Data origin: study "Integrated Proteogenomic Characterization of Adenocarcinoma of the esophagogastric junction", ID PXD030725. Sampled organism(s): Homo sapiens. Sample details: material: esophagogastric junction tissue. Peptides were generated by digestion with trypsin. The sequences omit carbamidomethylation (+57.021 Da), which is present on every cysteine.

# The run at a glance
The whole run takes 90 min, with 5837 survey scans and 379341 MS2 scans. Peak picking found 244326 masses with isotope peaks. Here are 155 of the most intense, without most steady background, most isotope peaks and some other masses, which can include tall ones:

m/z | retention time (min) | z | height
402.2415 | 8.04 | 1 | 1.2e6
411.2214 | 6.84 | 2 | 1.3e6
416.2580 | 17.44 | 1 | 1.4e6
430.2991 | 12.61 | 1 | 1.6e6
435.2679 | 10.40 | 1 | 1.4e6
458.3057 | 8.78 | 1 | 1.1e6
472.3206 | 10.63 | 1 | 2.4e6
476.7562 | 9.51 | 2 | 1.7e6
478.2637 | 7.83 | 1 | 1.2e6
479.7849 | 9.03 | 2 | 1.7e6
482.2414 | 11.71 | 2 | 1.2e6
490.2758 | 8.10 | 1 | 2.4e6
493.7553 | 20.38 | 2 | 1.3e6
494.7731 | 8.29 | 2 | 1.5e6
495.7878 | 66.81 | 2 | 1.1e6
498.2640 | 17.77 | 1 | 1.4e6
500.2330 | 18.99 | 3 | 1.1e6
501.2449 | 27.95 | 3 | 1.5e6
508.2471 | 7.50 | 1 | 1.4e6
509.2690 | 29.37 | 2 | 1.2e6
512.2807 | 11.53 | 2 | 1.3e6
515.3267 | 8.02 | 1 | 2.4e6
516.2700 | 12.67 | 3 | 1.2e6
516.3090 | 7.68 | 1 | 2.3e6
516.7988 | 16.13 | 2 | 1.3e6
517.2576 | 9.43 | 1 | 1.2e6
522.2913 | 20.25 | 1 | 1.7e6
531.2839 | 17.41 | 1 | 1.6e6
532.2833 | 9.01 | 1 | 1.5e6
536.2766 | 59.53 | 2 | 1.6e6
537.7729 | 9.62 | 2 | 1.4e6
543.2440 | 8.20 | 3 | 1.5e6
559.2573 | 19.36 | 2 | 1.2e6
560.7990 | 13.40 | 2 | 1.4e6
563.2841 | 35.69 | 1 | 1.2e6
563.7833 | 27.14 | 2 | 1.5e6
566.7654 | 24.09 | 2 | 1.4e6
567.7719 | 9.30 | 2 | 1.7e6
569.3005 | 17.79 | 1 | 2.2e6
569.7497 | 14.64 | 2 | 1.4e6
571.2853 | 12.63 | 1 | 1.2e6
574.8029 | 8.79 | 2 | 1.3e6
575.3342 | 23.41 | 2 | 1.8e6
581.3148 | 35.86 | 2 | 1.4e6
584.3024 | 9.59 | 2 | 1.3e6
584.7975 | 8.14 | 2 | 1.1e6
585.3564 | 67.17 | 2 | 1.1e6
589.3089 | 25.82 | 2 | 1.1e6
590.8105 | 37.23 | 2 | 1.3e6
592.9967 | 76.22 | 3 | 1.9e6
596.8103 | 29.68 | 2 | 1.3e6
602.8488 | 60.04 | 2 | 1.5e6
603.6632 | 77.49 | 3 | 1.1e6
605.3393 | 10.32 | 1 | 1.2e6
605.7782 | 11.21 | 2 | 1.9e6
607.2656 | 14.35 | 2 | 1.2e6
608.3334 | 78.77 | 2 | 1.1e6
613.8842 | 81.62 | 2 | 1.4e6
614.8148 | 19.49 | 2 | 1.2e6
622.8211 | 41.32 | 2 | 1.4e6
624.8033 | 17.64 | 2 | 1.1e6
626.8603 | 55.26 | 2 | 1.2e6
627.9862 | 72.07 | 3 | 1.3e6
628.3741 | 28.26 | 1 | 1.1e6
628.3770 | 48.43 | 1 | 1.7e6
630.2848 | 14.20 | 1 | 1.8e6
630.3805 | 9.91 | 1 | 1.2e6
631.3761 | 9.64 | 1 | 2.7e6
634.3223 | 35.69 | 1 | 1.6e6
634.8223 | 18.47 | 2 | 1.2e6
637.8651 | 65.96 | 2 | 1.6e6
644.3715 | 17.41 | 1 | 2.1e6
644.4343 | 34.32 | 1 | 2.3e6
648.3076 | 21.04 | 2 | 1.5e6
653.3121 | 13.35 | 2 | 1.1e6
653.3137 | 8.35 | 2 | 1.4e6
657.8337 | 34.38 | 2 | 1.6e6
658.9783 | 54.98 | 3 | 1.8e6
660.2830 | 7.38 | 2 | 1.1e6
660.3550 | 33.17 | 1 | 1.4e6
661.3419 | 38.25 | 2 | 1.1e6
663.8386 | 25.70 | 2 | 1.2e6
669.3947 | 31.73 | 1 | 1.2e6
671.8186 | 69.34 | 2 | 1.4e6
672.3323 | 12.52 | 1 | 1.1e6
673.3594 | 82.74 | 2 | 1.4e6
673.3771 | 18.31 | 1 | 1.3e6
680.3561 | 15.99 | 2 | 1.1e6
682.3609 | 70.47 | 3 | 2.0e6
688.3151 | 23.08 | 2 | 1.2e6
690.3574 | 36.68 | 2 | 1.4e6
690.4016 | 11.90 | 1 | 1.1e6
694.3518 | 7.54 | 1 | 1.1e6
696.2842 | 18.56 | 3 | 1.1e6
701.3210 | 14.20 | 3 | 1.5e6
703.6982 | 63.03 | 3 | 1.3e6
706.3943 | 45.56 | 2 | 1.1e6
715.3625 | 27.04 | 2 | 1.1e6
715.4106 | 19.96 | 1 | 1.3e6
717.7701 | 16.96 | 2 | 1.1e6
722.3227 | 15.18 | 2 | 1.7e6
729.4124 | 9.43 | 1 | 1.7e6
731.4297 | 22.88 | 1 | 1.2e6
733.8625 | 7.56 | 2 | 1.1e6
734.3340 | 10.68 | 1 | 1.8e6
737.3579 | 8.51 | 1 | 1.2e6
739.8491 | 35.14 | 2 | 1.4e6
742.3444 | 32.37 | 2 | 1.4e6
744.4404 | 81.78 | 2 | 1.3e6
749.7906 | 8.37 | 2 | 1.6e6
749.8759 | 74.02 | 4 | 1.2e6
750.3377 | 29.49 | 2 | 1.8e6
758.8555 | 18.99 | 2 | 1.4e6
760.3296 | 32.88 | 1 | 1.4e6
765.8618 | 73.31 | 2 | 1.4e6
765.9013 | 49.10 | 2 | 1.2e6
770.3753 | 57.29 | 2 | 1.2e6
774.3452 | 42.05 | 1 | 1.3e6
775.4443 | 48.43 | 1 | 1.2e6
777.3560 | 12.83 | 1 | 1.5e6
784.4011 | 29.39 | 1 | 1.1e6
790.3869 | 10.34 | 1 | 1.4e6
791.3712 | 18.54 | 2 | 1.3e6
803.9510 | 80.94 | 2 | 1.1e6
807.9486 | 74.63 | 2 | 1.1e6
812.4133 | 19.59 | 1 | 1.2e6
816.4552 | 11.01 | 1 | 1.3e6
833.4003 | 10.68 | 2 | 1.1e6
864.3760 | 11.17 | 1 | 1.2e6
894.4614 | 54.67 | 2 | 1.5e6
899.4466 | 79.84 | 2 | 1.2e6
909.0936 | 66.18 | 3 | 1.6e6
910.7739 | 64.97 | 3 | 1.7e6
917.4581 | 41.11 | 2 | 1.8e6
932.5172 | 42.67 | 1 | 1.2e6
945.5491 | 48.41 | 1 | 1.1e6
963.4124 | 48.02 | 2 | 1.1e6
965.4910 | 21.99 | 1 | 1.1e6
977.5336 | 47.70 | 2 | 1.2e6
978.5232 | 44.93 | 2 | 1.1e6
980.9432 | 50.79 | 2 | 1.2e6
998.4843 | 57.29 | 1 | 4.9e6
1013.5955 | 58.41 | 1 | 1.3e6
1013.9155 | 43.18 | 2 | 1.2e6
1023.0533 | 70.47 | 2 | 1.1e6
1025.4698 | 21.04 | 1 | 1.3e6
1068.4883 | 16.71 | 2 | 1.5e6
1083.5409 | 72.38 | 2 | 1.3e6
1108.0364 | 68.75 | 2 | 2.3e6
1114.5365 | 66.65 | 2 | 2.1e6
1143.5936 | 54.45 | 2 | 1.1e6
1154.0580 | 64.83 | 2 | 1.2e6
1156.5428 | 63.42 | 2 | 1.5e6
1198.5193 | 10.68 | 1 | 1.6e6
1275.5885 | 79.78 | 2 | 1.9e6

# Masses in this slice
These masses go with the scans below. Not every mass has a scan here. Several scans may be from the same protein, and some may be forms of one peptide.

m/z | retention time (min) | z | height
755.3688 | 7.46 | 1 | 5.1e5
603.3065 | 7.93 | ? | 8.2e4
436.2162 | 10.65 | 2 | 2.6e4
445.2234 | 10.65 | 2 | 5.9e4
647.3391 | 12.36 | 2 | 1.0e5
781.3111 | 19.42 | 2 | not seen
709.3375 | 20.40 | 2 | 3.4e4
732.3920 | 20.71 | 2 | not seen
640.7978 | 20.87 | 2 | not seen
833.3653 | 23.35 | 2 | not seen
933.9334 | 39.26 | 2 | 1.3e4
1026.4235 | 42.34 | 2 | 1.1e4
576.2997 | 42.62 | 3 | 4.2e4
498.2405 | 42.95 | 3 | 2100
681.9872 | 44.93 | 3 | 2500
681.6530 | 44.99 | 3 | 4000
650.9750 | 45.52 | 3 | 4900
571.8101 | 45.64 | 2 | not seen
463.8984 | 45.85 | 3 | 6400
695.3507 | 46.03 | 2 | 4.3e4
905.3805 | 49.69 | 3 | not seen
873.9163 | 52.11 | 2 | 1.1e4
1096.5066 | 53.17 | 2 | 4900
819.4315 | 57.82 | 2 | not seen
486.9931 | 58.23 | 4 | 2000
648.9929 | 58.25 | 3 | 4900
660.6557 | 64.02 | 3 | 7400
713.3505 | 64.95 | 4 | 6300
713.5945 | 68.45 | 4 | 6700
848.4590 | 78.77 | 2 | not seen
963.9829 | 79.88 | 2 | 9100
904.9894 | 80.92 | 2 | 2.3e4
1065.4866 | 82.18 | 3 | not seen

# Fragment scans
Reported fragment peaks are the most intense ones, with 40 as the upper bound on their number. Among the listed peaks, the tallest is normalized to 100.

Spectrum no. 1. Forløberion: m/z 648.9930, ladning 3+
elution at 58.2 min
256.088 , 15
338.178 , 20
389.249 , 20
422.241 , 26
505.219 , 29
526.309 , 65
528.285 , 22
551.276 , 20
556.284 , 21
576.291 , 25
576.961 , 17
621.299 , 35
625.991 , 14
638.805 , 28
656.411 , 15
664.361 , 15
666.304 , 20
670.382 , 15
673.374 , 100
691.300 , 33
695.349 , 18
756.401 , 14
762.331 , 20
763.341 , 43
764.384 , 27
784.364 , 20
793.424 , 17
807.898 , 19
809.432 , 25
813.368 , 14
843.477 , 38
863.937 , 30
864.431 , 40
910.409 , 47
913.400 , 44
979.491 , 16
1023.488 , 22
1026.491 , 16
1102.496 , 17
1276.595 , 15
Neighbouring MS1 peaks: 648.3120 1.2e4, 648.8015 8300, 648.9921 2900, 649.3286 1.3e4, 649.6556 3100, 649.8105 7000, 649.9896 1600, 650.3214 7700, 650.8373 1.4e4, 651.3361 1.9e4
What each peak is:
338.178  internal LSH
389.249  y3
422.241  y7^2+
526.309  y4
556.284  b5
576.291  y15^3+
638.805  y11^2+
673.374  y5
695.349  y12^2+
756.401  b7
809.432  b8-H2O
843.477  y7
863.937  y15^2+
864.431  y15^2+ iso1
1102.496  b10
1276.595  y11
Potential peptides:
1. AFLSHISACDGIFHLTR	99%
Protein: Obg-like ATPase 1 (OLA1, Q9NTK5)

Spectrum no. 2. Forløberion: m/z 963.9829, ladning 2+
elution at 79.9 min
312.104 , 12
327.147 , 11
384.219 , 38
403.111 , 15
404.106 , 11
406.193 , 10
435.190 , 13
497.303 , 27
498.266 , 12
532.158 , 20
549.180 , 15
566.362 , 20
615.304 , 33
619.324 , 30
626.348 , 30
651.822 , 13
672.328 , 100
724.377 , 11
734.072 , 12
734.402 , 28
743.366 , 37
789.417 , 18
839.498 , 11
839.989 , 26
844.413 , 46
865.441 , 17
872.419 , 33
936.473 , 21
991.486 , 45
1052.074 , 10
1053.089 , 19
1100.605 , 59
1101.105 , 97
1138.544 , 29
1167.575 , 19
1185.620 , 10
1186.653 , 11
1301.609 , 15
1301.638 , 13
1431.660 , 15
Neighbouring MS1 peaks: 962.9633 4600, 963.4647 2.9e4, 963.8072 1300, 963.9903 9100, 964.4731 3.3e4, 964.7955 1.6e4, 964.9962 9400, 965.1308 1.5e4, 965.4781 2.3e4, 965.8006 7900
What each peak is:
384.219  b4
406.193  internal LEY
497.303  b5
615.304  y5
626.348  b6
672.328  y6
743.366  y7
789.417  b7
844.413  y8
936.473  b8
991.486  y9
1138.544  y10
1167.575  b10-NH3
1301.609  y11
Potential peptides:
1. AALQLEYFFTAGPDEVR	99%
Protein: Obg-like ATPase 1 (OLA1, Q9NTK5)

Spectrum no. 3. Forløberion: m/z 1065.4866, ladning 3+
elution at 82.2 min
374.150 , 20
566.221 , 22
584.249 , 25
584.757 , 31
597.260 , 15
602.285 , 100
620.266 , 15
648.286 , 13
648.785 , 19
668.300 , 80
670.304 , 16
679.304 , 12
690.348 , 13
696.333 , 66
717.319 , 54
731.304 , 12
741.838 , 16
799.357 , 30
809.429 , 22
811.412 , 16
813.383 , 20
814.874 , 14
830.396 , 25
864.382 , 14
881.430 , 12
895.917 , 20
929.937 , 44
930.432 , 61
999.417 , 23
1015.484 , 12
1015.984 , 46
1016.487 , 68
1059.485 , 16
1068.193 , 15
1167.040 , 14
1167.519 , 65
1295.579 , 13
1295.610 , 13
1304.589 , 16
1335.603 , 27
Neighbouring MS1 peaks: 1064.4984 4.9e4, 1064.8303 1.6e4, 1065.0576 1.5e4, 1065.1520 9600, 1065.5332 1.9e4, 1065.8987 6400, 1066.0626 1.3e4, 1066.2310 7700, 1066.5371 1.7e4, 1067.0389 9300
What each peak is:
597.260  b5
602.285  y5
668.300  y11^2+
679.304  b6-NH3
696.333  b6
717.319  y6
741.838  y12^2+
809.429  b7
813.383  y7-NH3
830.396  y7
1059.485  prec-NH3^3+
1335.603  y11
Potential peptides:
1. STFFNVLTNSQASAENFPFCTIDPNESR selected as M+1	70%
2. STFFNVLTN[Deamidated]SQASAENFPFCTIDPNESR	5%
3. STFFNVLTNSQASAEN[Deamidated]FPFCTIDPNESR	5%
Protein: Obg-like ATPase 1 (OLA1, Q9NTK5)

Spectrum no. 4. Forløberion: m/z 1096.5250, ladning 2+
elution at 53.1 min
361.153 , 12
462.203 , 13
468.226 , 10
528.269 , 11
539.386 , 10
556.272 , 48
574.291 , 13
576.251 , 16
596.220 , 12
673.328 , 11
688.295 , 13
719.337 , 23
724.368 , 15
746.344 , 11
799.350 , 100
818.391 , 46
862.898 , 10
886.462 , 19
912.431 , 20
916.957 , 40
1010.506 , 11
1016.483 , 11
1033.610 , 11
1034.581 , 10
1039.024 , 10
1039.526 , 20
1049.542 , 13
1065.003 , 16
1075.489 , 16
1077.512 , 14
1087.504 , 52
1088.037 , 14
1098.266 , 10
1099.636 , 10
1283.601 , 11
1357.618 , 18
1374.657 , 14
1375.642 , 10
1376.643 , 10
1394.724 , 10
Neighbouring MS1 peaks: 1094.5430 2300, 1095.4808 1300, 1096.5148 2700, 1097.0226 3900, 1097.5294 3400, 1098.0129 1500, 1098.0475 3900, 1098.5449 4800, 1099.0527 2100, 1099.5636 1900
What each peak is:
556.272  b7
596.220  internal PNHCS
719.337  b8
799.350  y7
818.391  b9
912.431  y8
916.957  y16^2+
1075.489  y9
1087.504  prec-H2O^2+
1357.618  y12-NH3
1374.657  y12
Potential peptides:
1. GSSGAPVYVDLAYIPNHCSGK	90%
Protein: Microtubule-associated protein 1A (MAP1A, P78559)

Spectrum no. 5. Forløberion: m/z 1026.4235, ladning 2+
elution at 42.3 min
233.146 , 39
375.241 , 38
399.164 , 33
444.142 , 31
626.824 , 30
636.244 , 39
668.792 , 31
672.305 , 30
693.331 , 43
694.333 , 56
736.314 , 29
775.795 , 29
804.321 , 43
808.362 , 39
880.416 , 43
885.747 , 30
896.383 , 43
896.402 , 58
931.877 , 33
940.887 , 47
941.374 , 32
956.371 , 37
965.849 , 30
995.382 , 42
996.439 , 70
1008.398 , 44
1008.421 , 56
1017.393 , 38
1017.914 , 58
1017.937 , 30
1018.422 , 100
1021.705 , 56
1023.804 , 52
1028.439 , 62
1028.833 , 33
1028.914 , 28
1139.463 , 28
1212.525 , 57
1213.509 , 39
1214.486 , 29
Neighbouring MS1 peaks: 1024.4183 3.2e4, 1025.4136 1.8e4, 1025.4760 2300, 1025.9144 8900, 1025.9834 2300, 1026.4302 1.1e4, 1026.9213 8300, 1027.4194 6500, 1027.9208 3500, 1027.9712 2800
What each peak is:
375.241  y3
636.244  b6-H2O
693.331  y6
808.362  y7
931.877  y16-NH3^2+
996.439  y9
1017.914  prec-NH3^2+
1018.422  prec-NH3^2+ iso1
1139.463  b10-H2O
1212.525  y11
Potential peptides:
1. TASSCFWDTTSDGTCTVR	80%
Protein: Dynein light chain Tctex-type 3 (DYNLT3, P51808), if the peptide is right

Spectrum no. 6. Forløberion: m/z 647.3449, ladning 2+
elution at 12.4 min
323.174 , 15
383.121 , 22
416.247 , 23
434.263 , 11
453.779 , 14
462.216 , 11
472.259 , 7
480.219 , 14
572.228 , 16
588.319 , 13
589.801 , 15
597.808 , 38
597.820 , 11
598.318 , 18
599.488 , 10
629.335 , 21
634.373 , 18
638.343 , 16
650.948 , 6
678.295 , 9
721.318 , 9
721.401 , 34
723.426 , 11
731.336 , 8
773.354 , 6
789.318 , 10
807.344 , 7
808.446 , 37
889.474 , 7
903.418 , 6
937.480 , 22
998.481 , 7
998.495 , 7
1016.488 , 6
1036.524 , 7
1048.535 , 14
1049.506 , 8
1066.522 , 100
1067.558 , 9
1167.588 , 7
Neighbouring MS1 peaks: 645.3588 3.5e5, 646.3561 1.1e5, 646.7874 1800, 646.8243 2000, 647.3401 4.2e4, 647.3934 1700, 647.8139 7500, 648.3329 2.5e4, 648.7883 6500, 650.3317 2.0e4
What each peak is:
416.247  y4-H2O
434.263  y4
597.820  y11^2+
634.373  y6
638.343  prec-H2O^2+
721.401  y7
808.446  y8
937.480  y9
1016.488  b10-H2O
1048.535  y10-H2O
1049.506  y10-NH3
1066.522  y10
Potential peptides:
1. VKEESSSISSLK	99%
Protein: TATA element modulatory factor (TMF1, P82094)

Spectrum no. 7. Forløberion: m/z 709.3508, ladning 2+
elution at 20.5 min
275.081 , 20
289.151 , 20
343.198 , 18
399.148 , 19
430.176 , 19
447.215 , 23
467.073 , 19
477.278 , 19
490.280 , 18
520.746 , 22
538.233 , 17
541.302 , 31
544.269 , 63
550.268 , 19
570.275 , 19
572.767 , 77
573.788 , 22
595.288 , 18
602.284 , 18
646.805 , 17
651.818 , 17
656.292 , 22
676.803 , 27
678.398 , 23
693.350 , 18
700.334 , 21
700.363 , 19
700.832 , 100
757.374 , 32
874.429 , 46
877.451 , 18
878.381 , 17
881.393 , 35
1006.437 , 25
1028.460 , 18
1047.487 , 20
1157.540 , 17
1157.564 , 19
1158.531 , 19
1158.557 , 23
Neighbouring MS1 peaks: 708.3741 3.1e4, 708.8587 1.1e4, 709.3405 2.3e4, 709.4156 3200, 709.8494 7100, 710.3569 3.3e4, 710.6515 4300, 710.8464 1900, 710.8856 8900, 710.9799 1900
What each peak is: no ion series assigned
Potential peptides: unassigned

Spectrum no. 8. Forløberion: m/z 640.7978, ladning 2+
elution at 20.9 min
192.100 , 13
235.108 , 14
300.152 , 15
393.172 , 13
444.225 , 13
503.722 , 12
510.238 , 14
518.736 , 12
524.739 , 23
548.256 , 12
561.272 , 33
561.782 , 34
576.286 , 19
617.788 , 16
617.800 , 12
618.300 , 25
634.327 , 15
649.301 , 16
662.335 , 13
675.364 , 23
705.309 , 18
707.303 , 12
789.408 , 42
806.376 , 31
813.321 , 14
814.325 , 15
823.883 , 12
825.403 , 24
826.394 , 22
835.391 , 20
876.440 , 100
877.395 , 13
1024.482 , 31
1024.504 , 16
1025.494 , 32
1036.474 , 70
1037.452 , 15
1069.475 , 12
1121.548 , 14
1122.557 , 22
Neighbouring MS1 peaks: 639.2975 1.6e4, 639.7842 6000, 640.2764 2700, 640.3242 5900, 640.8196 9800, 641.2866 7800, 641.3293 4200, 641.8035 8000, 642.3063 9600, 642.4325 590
What each peak is:
518.736  y10^2+
675.364  y7
789.408  y8
876.440  y9
1036.474  y10
Potential peptides:
1. MLCSNAEGASLK	90%
Protein: BTB/POZ domain-containing protein KCTD9 (KCTD9, Q7L273)

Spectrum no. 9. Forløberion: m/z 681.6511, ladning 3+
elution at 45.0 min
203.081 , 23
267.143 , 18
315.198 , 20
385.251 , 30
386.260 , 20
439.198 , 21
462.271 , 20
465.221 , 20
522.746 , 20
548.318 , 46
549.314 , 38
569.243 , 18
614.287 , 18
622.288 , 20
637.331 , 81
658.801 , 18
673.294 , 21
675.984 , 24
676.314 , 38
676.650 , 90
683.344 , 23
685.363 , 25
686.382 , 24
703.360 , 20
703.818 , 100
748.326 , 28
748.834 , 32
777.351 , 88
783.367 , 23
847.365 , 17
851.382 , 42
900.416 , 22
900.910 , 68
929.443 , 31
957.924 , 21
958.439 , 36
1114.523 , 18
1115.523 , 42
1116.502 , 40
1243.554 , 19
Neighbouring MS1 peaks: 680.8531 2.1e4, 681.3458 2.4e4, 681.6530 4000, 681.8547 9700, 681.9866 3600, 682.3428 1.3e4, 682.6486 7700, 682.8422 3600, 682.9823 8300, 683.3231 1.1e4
What each peak is:
315.198  a3
385.251  y3
439.198  internal FYQ
465.221  y7^2+
522.746  y8^2+
548.318  y4
622.288  y10^2+
637.331  b5
675.984  prec-NH3^3+
676.314  prec-NH3^3+ iso1
676.650  prec-NH3^3+ iso2
703.818  y11^2+
748.326  b12^2+
748.834  b12^2+ iso1
777.351  y12^2+
783.367  b6-NH3
900.416  y14^2+
929.443  y7
957.924  y15^2+
1114.523  b9
1115.523  y9
1243.554  y10
Potential peptides:
1. KDVFFYQADDEHYIPR	99%
Protein: Tubulin gamma-1 chain (TUBG1, P23258) (or a close relative)

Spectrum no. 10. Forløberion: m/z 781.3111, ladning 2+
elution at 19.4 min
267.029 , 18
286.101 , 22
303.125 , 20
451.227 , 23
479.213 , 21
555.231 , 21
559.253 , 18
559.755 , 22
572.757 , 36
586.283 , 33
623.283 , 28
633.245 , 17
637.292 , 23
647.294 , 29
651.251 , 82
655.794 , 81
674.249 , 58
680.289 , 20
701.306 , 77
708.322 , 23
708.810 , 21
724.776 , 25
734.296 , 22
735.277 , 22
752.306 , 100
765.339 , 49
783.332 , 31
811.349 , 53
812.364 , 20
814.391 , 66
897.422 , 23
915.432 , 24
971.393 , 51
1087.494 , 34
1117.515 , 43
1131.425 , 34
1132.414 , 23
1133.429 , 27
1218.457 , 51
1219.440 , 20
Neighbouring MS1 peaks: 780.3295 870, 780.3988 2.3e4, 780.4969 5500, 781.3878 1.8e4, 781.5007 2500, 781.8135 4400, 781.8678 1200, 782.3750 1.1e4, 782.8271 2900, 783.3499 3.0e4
What each peak is:
451.227  y3
637.292  y5
674.249  y11^2+
724.776  y12^2+
811.349  y7
971.393  y8
1131.425  y9
1218.457  y10
Potential peptides:
1. LTESCCSSDAFER	99%
Protein: TATA element modulatory factor (TMF1, P82094)

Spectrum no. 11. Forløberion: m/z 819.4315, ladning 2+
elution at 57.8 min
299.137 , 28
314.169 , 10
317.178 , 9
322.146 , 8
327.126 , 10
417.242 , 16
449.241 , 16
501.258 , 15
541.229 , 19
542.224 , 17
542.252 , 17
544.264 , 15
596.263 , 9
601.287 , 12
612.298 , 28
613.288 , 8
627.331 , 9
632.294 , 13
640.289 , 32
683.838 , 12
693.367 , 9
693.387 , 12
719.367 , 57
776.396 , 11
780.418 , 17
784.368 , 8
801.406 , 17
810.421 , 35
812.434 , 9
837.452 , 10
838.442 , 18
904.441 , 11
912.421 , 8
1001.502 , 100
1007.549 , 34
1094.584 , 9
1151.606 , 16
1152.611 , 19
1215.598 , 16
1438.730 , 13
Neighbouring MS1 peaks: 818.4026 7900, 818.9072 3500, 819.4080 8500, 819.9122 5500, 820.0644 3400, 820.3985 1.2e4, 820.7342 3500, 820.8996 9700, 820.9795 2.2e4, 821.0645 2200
What each peak is:
417.242  y3
544.264  b7
613.288  b8-H2O
683.838  y14^2+
693.387  y5
719.367  y15^2+
780.418  y6
801.406  b10
810.421  prec-H2O^2+
837.452  y7
1007.549  y9
1094.584  y10
1151.606  y11
1152.611  y11 iso1
Potential peptides:
1. SIAGGTGSGLGSYLLER	99%
Protein: Tubulin gamma-1 chain (TUBG1, P23258) (or a close relative)

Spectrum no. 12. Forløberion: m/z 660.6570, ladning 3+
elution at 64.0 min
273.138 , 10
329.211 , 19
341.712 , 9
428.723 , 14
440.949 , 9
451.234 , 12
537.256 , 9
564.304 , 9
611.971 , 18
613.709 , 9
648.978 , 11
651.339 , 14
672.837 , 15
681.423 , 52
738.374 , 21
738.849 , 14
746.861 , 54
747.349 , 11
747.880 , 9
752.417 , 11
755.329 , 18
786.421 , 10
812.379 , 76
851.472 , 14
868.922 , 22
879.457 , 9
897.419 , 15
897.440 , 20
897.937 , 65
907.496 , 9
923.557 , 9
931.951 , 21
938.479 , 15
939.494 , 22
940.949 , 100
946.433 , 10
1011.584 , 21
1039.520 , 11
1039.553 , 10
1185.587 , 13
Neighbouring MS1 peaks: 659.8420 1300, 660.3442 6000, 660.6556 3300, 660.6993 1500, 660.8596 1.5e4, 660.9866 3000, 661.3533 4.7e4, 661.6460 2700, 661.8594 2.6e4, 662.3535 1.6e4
What each peak is:
451.234  y3
564.304  y4
651.339  y5
672.837  y12-NH3^2+
738.374  y6
746.861  y13^2+
812.379  y14^2+
851.472  y7
868.922  y15^2+
897.440  y16^2+
931.951  y17-H2O^2+
938.479  y8
940.949  y17^2+
1039.553  y9
Potential peptides:
1. VSGLMMANHTSISSLFER	99%
Protein: Tubulin gamma-1 chain (TUBG1, P23258)

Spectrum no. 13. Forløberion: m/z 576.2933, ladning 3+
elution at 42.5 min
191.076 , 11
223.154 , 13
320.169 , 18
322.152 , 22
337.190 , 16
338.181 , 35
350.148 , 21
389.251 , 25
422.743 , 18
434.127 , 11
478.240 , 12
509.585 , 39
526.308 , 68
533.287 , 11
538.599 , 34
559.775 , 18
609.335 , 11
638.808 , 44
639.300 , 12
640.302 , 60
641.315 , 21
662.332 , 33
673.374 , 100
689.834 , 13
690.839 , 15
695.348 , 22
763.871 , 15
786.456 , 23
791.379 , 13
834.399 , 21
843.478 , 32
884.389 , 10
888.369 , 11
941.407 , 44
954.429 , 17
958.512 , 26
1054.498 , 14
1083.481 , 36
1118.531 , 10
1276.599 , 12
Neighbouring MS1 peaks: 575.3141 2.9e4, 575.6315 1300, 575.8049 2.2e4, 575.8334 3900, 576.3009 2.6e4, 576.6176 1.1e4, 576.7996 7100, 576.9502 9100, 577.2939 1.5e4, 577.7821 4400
Against scan 1, this peptide measures about 218.10 Da lighter. Shared peaks include scan 1's y3, y4, y5, y7, y11, y11^2+ and y12^2+. Moved by the same mass: scan 1's b5 to 338.181 (b3 here), b10 to 884.389 (b8 here).
What each peak is:
320.169  b3-H2O
337.190  y5^2+
338.181  b3
389.251  y3
509.585  y13^3+
526.308  y4
538.599  y14^3+
559.775  y9^2+
609.335  b6
638.808  y11^2+
673.374  y5
695.348  y12^2+
763.871  y13^2+
786.456  y6
843.478  y7
884.389  b8
941.407  b9
958.512  y8
1054.498  b10
1118.531  y9
1276.599  y11
Potential peptides:
1. LSHISACDGIFHLTR	99%
Protein: Obg-like ATPase 1 (OLA1, Q9NTK5)

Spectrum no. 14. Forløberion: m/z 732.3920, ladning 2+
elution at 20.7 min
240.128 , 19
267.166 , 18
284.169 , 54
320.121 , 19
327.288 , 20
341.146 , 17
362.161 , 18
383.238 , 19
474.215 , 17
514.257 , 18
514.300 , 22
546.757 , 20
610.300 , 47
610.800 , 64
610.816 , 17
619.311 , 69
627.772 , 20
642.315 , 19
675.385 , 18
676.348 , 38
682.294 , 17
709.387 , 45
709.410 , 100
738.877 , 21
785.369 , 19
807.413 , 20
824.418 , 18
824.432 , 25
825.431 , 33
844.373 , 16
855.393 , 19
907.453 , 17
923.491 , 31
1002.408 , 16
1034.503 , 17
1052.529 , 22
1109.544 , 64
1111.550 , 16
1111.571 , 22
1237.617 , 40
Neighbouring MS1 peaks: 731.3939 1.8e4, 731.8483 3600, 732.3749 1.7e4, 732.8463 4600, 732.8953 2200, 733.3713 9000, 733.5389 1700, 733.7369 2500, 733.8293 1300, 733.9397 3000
What each peak is:
284.169  y2
383.238  y3
610.300  y11-H2O^2+
610.800  y11-NH3^2+
619.311  y11^2+
709.410  y6
807.413  y7-NH3
824.432  y7
923.491  y8
1052.529  y9
1109.544  y10
1237.617  y11
Potential peptides:
1. IIQGEVDPTQVHK	99%
Protein: Tubulin gamma-1 chain (TUBG1, P23258) (or a close relative)

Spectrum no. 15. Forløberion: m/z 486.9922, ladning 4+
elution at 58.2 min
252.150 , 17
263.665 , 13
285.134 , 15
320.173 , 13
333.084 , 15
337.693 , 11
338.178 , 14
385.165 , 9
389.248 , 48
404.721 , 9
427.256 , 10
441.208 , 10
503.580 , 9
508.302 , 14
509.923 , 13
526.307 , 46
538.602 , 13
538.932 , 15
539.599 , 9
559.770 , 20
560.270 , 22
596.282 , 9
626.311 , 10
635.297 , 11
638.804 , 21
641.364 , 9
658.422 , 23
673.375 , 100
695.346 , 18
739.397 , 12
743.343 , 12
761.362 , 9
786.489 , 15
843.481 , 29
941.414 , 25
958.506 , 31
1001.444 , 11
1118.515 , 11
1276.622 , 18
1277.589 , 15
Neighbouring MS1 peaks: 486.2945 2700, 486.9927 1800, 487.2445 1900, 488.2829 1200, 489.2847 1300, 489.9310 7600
Same neutral mass as scan 1, at another charge and at about the same time. The peaks in common include that scan's y3, y4, y5, y7, y11, y11^2+ and y12^2+.
What each peak is:
285.134  internal FH
320.173  y8^3+
333.084  internal CDG
389.248  y3
508.302  y4-H2O
526.307  y4
538.602  y14^3+
538.932  y14^3+ iso1
559.770  y9^2+
560.270  y9^2+ iso1
638.804  y11^2+
673.375  y5
695.346  y12^2+
843.481  y7
958.506  y8
1276.622  y11
Potential peptides:
1. AFLSHISACDGIFHLTR	99%
Protein: Obg-like ATPase 1 (OLA1, Q9NTK5)

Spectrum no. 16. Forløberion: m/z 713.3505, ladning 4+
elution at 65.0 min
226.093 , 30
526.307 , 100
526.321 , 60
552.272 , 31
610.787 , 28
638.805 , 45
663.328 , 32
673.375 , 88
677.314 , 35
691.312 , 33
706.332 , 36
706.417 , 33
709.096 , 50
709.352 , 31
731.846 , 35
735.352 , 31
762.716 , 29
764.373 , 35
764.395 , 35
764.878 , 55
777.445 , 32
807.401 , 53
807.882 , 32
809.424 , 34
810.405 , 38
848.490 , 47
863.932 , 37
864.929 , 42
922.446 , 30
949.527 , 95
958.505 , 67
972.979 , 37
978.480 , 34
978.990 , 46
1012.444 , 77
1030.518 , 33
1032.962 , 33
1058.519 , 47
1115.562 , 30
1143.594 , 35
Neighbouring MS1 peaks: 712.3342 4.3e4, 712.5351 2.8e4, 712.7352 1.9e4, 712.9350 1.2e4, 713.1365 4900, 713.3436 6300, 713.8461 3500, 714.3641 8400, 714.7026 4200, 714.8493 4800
Relative to scan 1, the neutral mass is about 905.42 Da heavier. Recurring here: scan 1's y4, y5, y11^2+ and y15^2+.
What each peak is:
526.307  y4
610.787  b13-NH3^2+
638.805  y11^2+
673.375  y5
709.096  prec-NH3^4+
709.352  prec-NH3^4+ iso1
735.352  b8
762.716  y21^3+
863.932  y15^2+
958.505  y8
972.979  y17^2+
1032.962  b21^2+
1058.519  y19^2+
Potential peptides:
1. GAHNGQGLGNAFLSHISACDGIFHLTR	90%
Protein: Obg-like ATPase 1 (OLA1, Q9NTK5)

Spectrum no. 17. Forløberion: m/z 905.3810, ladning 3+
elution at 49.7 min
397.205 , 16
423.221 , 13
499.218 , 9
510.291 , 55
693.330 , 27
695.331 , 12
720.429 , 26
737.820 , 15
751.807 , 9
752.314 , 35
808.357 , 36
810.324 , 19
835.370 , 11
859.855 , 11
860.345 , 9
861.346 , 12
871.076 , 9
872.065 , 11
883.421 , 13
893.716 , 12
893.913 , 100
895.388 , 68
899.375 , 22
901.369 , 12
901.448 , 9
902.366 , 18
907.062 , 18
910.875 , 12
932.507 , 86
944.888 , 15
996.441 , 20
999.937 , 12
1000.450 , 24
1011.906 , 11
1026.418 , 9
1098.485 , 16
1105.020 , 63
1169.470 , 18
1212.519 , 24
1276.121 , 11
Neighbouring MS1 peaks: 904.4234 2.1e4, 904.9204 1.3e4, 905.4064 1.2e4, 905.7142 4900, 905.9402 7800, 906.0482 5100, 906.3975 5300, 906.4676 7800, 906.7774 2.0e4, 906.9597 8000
What each peak is:
693.330  y6
751.807  b13^2+
808.357  y7
835.370  b8
859.855  b15^2+
895.388  y8
899.375  prec-H2O^3+
901.369  b16-H2O^2+
944.888  b17-H2O^2+
996.441  y9
1026.418  y18^2+
1169.470  b11
1212.519  y11
Potential peptides:
1. SAYGFHTASSCFWDTTSDGTCTVR	90%
Protein: Dynein light chain Tctex-type 3 (DYNLT3, P51808)

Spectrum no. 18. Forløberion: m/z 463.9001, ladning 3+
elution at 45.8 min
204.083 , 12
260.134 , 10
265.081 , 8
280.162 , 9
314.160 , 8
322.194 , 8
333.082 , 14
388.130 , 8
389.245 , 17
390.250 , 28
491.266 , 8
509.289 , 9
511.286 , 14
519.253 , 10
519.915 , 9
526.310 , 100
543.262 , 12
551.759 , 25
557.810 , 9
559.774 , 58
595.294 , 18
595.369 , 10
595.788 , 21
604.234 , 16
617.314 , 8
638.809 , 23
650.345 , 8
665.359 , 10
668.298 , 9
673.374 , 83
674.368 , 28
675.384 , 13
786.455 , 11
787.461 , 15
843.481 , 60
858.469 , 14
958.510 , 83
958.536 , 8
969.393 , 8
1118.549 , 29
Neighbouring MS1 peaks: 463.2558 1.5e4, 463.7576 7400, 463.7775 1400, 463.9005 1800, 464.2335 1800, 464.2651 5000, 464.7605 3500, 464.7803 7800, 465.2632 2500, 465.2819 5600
Compared with scan 13, this peptide measures about 337.18 Da lighter. The peaks in common include scan 13's y4, y5, y6, y7, y8, y9, y9^2+ and y11^2+. Shifted by that mass, divided by the ion's charge: that scan's b9 to 604.234 (b6 here), y13^2+ to 595.294 (y10^2+ here).
What each peak is:
389.245  y3
509.289  y4-NH3
526.310  y4
559.774  y9^2+
595.294  y10^2+
604.234  b6
638.809  y11^2+
673.374  y5
786.455  y6
843.481  y7
958.510  y8
1118.549  y9
Potential peptides:
1. ISACDGIFHLTR	99%
Protein: Obg-like ATPase 1 (OLA1, Q9NTK5)

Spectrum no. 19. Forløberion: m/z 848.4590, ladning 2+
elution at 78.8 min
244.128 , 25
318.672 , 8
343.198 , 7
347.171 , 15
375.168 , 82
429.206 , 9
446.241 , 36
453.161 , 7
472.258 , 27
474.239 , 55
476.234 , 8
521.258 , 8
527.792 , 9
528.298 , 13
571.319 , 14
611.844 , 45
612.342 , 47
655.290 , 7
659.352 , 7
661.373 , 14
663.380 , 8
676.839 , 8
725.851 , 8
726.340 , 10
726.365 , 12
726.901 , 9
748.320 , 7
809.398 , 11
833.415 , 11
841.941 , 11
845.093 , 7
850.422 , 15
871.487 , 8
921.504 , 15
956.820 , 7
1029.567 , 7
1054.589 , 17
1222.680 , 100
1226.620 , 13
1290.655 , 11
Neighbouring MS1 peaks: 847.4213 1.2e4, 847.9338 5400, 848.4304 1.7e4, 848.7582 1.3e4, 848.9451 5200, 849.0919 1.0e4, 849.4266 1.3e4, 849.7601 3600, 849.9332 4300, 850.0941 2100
What each peak is:
244.128  b3
375.168  b4
446.241  a5
474.239  b5
527.792  y9^2+
611.844  y11^2+
612.342  y11^2+ iso1
661.373  y12^2+
726.901  y13^2+
1054.589  y9
1222.680  y11
Potential peptides:
1. SGVMVPAPIQDLEALR	75%
Protein: Ataxin-10 (ATXN10, Q9UBB4), if the peptide is right

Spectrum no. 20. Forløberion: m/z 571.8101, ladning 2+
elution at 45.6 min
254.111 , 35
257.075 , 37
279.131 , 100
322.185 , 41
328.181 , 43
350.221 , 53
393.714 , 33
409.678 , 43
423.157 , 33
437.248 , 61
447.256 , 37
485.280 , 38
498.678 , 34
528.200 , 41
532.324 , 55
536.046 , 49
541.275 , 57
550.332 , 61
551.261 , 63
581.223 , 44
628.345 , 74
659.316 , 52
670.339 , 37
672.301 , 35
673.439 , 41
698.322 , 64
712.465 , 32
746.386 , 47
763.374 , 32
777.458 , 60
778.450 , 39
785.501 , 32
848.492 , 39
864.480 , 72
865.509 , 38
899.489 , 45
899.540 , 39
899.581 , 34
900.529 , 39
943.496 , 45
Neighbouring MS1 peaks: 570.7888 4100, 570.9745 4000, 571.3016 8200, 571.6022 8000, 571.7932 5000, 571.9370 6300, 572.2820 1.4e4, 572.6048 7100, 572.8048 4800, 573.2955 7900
What each peak is:
279.131  y2
350.221  b3
437.248  b4
532.324  b5-H2O
550.332  b5
777.458  b7
864.480  b8
Potential peptides:
1. VIHSILNSPY	98%
Protein: Tubulin gamma-1 chain (TUBG1, P23258) (or a close relative)

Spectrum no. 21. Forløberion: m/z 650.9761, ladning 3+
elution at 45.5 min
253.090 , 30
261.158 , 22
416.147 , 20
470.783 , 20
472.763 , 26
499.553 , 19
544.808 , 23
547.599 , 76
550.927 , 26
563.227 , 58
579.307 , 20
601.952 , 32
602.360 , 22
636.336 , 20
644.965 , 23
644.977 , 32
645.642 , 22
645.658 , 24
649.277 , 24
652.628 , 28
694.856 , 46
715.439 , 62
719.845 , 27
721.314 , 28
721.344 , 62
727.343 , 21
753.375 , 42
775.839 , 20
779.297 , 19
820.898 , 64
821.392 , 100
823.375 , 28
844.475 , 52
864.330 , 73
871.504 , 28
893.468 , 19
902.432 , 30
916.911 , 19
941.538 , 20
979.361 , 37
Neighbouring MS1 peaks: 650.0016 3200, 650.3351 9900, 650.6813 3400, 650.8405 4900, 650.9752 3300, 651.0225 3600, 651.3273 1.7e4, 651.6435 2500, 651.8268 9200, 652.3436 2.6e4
What each peak is:
261.158  y2
563.227  b4
602.360  y5
644.977  prec-H2O^3+
694.856  y11^2+
715.439  y6
820.898  y13^2+
821.392  y13^2+ iso1
844.475  y7
864.330  b6
902.432  y14^2+
979.361  b7
Potential peptides:
1. FYHDWN[Deamidated]DKEIEVLNK	98%
Protein: Obg-like ATPase 1 (OLA1, Q9NTK5)

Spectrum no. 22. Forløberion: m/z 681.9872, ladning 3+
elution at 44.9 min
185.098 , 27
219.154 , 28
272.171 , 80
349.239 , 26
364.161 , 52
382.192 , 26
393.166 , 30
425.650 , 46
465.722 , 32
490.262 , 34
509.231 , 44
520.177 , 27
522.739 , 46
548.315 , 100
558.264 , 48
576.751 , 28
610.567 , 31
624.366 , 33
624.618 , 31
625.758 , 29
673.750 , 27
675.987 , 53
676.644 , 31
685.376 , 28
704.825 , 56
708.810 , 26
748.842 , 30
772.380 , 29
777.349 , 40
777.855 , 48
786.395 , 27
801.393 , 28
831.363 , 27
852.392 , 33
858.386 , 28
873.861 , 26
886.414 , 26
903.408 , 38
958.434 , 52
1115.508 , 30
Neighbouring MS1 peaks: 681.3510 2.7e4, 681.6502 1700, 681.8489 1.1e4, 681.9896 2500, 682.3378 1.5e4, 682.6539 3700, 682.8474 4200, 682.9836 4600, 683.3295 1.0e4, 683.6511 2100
What each peak is:
272.171  y2
490.262  b4
522.739  y8^2+
548.315  y4
558.264  y9^2+
675.987  prec-NH3^3+
685.376  y5
777.349  y12^2+
777.855  y12^2+ iso1
886.414  b14^2+
1115.508  y9
Potential peptides:
1. KDVFFYQADDEHYIPR selected as M+1	50%
2. KDVFFYQ[Deamidated]ADDEHYIPR	25%
A deamidated peptide is hard to tell from a heavier isotope of the unmodified one.
Protein: Tubulin gamma-1 chain (TUBG1, P23258) (or a close relative), if the peptide is right

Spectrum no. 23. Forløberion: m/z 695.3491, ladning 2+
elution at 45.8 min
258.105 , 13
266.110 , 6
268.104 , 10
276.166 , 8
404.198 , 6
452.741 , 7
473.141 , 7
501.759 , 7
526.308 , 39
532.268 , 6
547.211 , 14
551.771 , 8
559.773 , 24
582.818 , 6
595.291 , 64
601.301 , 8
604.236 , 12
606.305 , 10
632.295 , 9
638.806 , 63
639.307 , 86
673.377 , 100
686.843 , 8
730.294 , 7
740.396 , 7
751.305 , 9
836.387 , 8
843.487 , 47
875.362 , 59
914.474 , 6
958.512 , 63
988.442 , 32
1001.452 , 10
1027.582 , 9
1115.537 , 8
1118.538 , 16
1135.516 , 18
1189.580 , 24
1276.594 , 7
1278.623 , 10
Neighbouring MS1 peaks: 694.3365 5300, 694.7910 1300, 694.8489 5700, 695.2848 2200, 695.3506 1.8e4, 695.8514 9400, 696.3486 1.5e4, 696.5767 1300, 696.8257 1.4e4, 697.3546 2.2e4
Same neutral mass as scan 18, at another charge and at about the same time. The peaks in common include scan 18's y4, y5, y7, y8, y9, y9^2+, y10^2+ and y11^2+.
What each peak is:
276.166  y2
526.308  y4
547.211  b5
559.773  y9^2+
595.291  y10^2+
604.236  b6
638.806  y11^2+
639.307  y11^2+ iso1
673.377  y5
686.843  prec-NH3^2+
843.487  y7
958.512  y8
1001.452  b9
1118.538  y9
1189.580  y10
1276.594  y11
Potential peptides:
1. ISACDGIFHLTR	99%
Protein: Obg-like ATPase 1 (OLA1, Q9NTK5)

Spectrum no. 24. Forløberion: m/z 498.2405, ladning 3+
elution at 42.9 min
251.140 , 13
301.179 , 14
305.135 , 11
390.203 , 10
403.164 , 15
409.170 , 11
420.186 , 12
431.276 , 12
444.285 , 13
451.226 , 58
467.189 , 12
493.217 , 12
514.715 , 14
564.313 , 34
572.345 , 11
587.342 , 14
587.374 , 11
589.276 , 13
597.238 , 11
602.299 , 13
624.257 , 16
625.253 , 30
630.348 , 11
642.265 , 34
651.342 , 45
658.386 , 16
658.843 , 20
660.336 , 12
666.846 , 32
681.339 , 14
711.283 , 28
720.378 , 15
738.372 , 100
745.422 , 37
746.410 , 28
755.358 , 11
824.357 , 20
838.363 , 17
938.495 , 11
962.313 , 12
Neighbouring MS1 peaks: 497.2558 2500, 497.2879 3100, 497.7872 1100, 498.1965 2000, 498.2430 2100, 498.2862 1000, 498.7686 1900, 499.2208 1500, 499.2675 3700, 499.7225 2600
Relative to scan 12, this peptide measures about 487.25 Da lighter. Recurring here: scan 12's y3, y4, y5, y6 and y8.
What each peak is:
390.203  internal LFE
451.226  y3
564.313  y4
624.257  b6-H2O
642.265  b6
651.342  y5
681.339  y12^2+
720.378  y6-H2O
738.372  y6
755.358  b7
824.357  b8-H2O
938.495  y8
Potential peptides:
1. MANHTSISSLFER	99%
Protein: Tubulin gamma-1 chain (TUBG1, P23258)

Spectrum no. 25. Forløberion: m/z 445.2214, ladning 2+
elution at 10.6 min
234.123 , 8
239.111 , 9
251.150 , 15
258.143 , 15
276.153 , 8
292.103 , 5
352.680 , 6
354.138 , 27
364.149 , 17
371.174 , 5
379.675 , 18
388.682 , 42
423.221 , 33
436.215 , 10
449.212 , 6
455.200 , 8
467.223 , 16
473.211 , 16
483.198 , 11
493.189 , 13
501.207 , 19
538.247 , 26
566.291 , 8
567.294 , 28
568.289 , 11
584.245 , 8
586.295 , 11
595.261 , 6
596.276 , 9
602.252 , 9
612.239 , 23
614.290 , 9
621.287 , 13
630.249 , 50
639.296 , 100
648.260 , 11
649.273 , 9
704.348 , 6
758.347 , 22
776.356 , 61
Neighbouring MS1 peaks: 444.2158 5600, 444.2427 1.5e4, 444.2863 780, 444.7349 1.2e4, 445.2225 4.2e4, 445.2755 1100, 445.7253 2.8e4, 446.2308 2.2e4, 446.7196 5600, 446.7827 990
What each peak is:
239.111  internal HT
251.150  b2
258.143  y2-H2O
276.153  y2
354.138  internal HTD
364.149  internal TDF
379.675  y6-H2O^2+
388.682  y6^2+
423.221  y3
436.215  prec-H2O^2+
449.212  b4-H2O
467.223  b4
493.189  internal TDFE
501.207  internal HTDF
538.247  y4
586.295  a5
596.276  b5-H2O
614.290  b5
621.287  y5-H2O
639.296  y5
758.347  y6-H2O
776.356  y6
Potential peptides:
1. IHTDFEK	99%
Protein: Obg-like ATPase 1 (OLA1, Q9NTK5)

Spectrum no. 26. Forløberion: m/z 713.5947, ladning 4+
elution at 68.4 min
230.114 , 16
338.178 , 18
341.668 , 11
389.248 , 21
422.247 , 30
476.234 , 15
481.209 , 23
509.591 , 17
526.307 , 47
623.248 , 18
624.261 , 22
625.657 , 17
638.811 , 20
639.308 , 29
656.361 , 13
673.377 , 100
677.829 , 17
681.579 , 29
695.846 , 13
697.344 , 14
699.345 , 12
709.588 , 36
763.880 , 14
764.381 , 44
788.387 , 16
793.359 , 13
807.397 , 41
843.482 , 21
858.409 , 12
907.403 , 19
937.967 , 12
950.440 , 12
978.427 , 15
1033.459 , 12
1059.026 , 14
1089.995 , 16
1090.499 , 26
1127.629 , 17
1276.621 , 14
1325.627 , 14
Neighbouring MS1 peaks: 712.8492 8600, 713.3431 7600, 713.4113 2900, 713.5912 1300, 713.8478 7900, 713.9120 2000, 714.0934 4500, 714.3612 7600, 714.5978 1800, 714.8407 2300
Relative to scan 16, this peptide measures about 0.98 Da heavier. The peaks in common include that scan's y4, y5 and y11^2+. Moved by the same mass, divided by the ion's charge: that scan's b21^2+ to 1033.459.
What each peak is:
389.248  y3
422.247  y7^2+
481.209  b11-NH3^2+
509.591  y13^3+
526.307  y4
623.248  b7
638.811  y11^2+
639.308  y11^2+ iso1
656.361  y5-NH3
673.377  y5
681.579  y25^4+
699.345  y26^4+
763.880  y13^2+
788.387  b16^2+
793.359  b9
807.397  y14^2+
843.482  y7
858.409  b18-H2O^2+
907.403  b10
950.440  a11
978.427  b11
1033.459  b21^2+
1089.995  b22^2+
1090.499  b22^2+ iso1
1276.621  y11
1325.627  b14
Potential peptides:
1. GAHN[Deamidated]GQGLGNAFLSHISACDGIFHLTR	80%
Protein: Obg-like ATPase 1 (OLA1, Q9NTK5), if the peptide is right

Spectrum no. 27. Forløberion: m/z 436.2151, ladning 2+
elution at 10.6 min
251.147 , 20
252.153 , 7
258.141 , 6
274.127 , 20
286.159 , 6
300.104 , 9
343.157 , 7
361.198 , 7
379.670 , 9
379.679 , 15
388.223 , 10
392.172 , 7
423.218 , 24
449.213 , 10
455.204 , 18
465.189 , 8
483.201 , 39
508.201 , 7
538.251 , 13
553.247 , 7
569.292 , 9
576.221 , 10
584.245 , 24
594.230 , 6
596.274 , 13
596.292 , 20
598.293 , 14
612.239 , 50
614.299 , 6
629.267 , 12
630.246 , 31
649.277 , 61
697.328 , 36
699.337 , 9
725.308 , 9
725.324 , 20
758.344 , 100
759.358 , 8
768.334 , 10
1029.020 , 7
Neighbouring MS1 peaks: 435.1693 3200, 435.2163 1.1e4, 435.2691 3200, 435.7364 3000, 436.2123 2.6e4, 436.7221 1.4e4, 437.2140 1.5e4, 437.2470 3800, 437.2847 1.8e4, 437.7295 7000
Relative to scan 25, the neutral mass is about 18.01 Da lighter. Shared peaks include scan 25's b2, y3 and y4. Shifted by that mass, divided by the ion's charge: scan 25's b4 to 449.213, b5 to 596.274, y6 to 758.344, y6^2+ to 379.679.
What each peak is:
251.147  b2
258.141  y2-H2O
379.679  y6^2+
423.218  y3
449.213  b4
538.251  y4
596.274  b5
697.328  a6
725.324  b6
758.344  y6
Potential peptides:
1. IHT[Dehydrated]DFEK	85%
Protein: Obg-like ATPase 1 (OLA1, Q9NTK5)

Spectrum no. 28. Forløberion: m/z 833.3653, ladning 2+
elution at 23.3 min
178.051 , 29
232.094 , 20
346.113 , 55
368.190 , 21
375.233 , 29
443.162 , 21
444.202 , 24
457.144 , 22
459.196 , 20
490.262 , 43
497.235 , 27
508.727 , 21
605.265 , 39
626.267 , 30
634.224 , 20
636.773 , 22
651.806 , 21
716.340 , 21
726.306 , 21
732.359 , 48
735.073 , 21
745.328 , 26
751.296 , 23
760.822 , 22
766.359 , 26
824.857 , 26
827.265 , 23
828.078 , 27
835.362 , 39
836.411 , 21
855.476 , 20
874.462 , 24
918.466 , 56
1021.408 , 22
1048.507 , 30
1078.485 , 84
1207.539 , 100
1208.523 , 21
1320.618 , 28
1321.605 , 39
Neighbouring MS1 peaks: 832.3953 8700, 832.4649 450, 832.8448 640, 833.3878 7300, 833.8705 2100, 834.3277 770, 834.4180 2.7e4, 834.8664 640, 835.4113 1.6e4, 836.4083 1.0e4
What each peak is:
346.113  b3
375.233  y3
459.196  b4
490.262  y4
651.806  y11-H2O^2+
732.359  y6
824.857  prec-NH3^2+
918.466  y8
1078.485  y9
1207.539  y10
1320.618  y11
Potential peptides:
1. NACIECSVNQN[Deamidated]SIR	95%
Protein: Ataxin-10 (ATXN10, Q9UBB4)

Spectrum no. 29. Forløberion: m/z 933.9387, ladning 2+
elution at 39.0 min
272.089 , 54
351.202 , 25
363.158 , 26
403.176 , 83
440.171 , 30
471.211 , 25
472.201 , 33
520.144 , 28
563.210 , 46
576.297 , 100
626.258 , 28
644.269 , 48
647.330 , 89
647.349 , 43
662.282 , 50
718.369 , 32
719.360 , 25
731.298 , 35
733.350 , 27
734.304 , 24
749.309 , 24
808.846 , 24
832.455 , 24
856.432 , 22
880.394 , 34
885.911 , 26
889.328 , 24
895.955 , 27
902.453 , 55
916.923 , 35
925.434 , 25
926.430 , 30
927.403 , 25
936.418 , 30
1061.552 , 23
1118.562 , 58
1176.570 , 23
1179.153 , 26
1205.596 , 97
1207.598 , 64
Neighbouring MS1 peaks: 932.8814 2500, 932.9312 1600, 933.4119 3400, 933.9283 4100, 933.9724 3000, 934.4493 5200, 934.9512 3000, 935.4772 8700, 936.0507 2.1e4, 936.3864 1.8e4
What each peak is:
272.089  b3-H2O
403.176  b4
563.210  b5
576.297  y6
644.269  b6-H2O
647.330  y7
662.282  b6
718.369  y8
731.298  b7-H2O
749.309  b7
925.434  prec-NH3^2+
1061.552  y11
1118.562  y12
1205.596  y13
Potential peptides:
1. DSSLCVSGETLAAGTSSPK	90%
Protein: TATA element modulatory factor (TMF1, P82094)

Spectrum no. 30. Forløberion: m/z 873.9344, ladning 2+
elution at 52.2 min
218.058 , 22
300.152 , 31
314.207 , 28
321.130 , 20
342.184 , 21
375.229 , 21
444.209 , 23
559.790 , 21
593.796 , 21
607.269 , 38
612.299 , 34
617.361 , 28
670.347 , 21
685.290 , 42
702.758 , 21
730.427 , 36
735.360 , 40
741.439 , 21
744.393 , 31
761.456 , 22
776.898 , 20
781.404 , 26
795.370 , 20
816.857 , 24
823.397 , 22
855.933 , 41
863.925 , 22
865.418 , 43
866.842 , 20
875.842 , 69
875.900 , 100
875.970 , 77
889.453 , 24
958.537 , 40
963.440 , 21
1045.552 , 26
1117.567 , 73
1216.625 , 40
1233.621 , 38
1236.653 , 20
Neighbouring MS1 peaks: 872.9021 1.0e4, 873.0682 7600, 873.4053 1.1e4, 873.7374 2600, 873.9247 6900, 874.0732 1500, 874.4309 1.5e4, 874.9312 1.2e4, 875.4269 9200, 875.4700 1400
What each peak is:
300.152  b3
444.209  b5
612.299  b7-H2O
865.418  prec-NH3^2+
889.453  y8
1117.567  y10
1216.625  y11
Potential peptides:
1. ADLSGSVLDCANLQGVK	90%
Protein: BTB/POZ domain-containing protein KCTD9 (KCTD9, Q7L273)

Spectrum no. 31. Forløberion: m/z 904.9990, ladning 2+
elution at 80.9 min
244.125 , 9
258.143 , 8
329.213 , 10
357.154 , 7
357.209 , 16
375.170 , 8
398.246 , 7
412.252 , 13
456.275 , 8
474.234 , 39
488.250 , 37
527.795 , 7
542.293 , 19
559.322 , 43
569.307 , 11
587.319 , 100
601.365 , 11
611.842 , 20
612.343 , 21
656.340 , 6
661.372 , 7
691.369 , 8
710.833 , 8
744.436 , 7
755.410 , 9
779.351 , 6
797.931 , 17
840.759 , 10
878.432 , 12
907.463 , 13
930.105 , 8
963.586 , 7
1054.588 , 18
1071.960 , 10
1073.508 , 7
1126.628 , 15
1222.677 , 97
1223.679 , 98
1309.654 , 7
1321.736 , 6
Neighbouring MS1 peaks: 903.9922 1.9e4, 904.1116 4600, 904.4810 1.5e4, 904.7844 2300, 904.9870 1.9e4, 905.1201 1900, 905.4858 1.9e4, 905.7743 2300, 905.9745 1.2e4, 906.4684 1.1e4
What each peak is:
258.143  b3
357.209  b4
375.170  internal SGVM
488.250  b5
527.795  y9^2+
559.322  a6
569.307  b6-H2O
587.319  b6
601.365  y5
611.842  y11^2+
612.343  y11^2+ iso1
661.372  y12^2+
755.410  b8
1054.588  y9
1222.677  y11
1223.679  y11 iso1
1321.736  b13
Potential peptides:
1. LSGVMVPAPIQDLEALR	90%
Protein: Ataxin-10 (ATXN10, Q9UBB4)

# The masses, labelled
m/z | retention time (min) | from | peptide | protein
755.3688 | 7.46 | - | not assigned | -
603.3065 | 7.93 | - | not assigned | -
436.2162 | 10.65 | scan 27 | IHT[Dehydrated]DFEK | OLA1
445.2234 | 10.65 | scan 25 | IHTDFEK | OLA1
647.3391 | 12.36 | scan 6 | VKEESSSISSLK | TMF1
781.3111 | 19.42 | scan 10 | LTESCCSSDAFER | TMF1
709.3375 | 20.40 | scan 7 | not assigned | -
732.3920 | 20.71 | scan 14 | IIQGEVDPTQVHK | TUBG1 (or a close relative)
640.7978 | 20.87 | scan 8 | MLCSNAEGASLK | KCTD9
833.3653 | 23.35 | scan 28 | NACIECSVNQN[Deamidated]SIR | ATXN10
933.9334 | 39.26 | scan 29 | DSSLCVSGETLAAGTSSPK | TMF1
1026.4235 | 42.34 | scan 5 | TASSCFWDTTSDGTCTVR (uncertain) | DYNLT3, if the peptide is right
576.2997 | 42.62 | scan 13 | LSHISACDGIFHLTR | OLA1
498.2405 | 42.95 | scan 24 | MANHTSISSLFER | TUBG1
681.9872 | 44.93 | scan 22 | KDVFFYQADDEHYIPR selected as M+1 (uncertain) | TUBG1 (or a close relative), if the peptide is right
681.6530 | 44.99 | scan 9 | KDVFFYQADDEHYIPR | TUBG1 (or a close relative)
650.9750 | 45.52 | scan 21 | FYHDWN[Deamidated]DKEIEVLNK | OLA1
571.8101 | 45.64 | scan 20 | VIHSILNSPY | TUBG1 (or a close relative)
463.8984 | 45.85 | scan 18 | ISACDGIFHLTR | OLA1
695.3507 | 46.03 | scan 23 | ISACDGIFHLTR | OLA1
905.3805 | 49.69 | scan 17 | SAYGFHTASSCFWDTTSDGTCTVR | DYNLT3
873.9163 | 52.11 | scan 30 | ADLSGSVLDCANLQGVK | KCTD9
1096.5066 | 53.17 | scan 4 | GSSGAPVYVDLAYIPNHCSGK | MAP1A
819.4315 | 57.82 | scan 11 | SIAGGTGSGLGSYLLER | TUBG1 (or a close relative)
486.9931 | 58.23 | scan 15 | AFLSHISACDGIFHLTR | OLA1
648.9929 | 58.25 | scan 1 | AFLSHISACDGIFHLTR | OLA1
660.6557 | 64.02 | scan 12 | VSGLMMANHTSISSLFER | TUBG1
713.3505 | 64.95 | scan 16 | GAHNGQGLGNAFLSHISACDGIFHLTR | OLA1
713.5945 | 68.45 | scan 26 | GAHN[Deamidated]GQGLGNAFLSHISACDGIFHLTR (uncertain) | OLA1, if the peptide is right
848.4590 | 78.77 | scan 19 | SGVMVPAPIQDLEALR (uncertain) | ATXN10, if the peptide is right
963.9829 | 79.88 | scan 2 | AALQLEYFFTAGPDEVR | OLA1
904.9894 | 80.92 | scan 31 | LSGVMVPAPIQDLEALR | ATXN10
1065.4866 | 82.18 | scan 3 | STFFNVLTNSQASAENFPFCTIDPNESR selected as M+1 (modification uncertain) | OLA1

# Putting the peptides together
- Scans 1, 2, 3, 13, 15, 16, 18, 21, 23, 25 and 27: 8 peptides of Obg-like ATPase 1 (OLA1, Q9NTK5). These scans cover residues 36-63, 99-125, 202-216, 301-317 and 334-340 of its 396 residues. Scan 26 may belong here too.
- Scans 6, 10 and 29: 3 peptides of TATA element modulatory factor (TMF1, P82094). These scans cover residues 154-172, 313-325 and 489-500 of its 1093 residues.
- Scans 8 and 30: 2 peptides of BTB/POZ domain-containing protein KCTD9 (KCTD9, Q7L273). These scans cover residues 263-291 of its 389 residues.
- Scans 9, 11, 12, 14, 20 and 24: 6 peptides of Tubulin gamma-1 chain (TUBG1, P23258). These scans cover residues 48-63, 73-82, 140-156, 323-335 and 373-390 of its 451 residues. 4 of the peptides could also come from a close relative. Scan 22 may belong here too.
- Scans 28 and 31: 2 peptides of Ataxin-10 (ATXN10, Q9UBB4). These scans cover residues 11-27 and 90-103 of its 475 residues. Scan 19 may belong here too.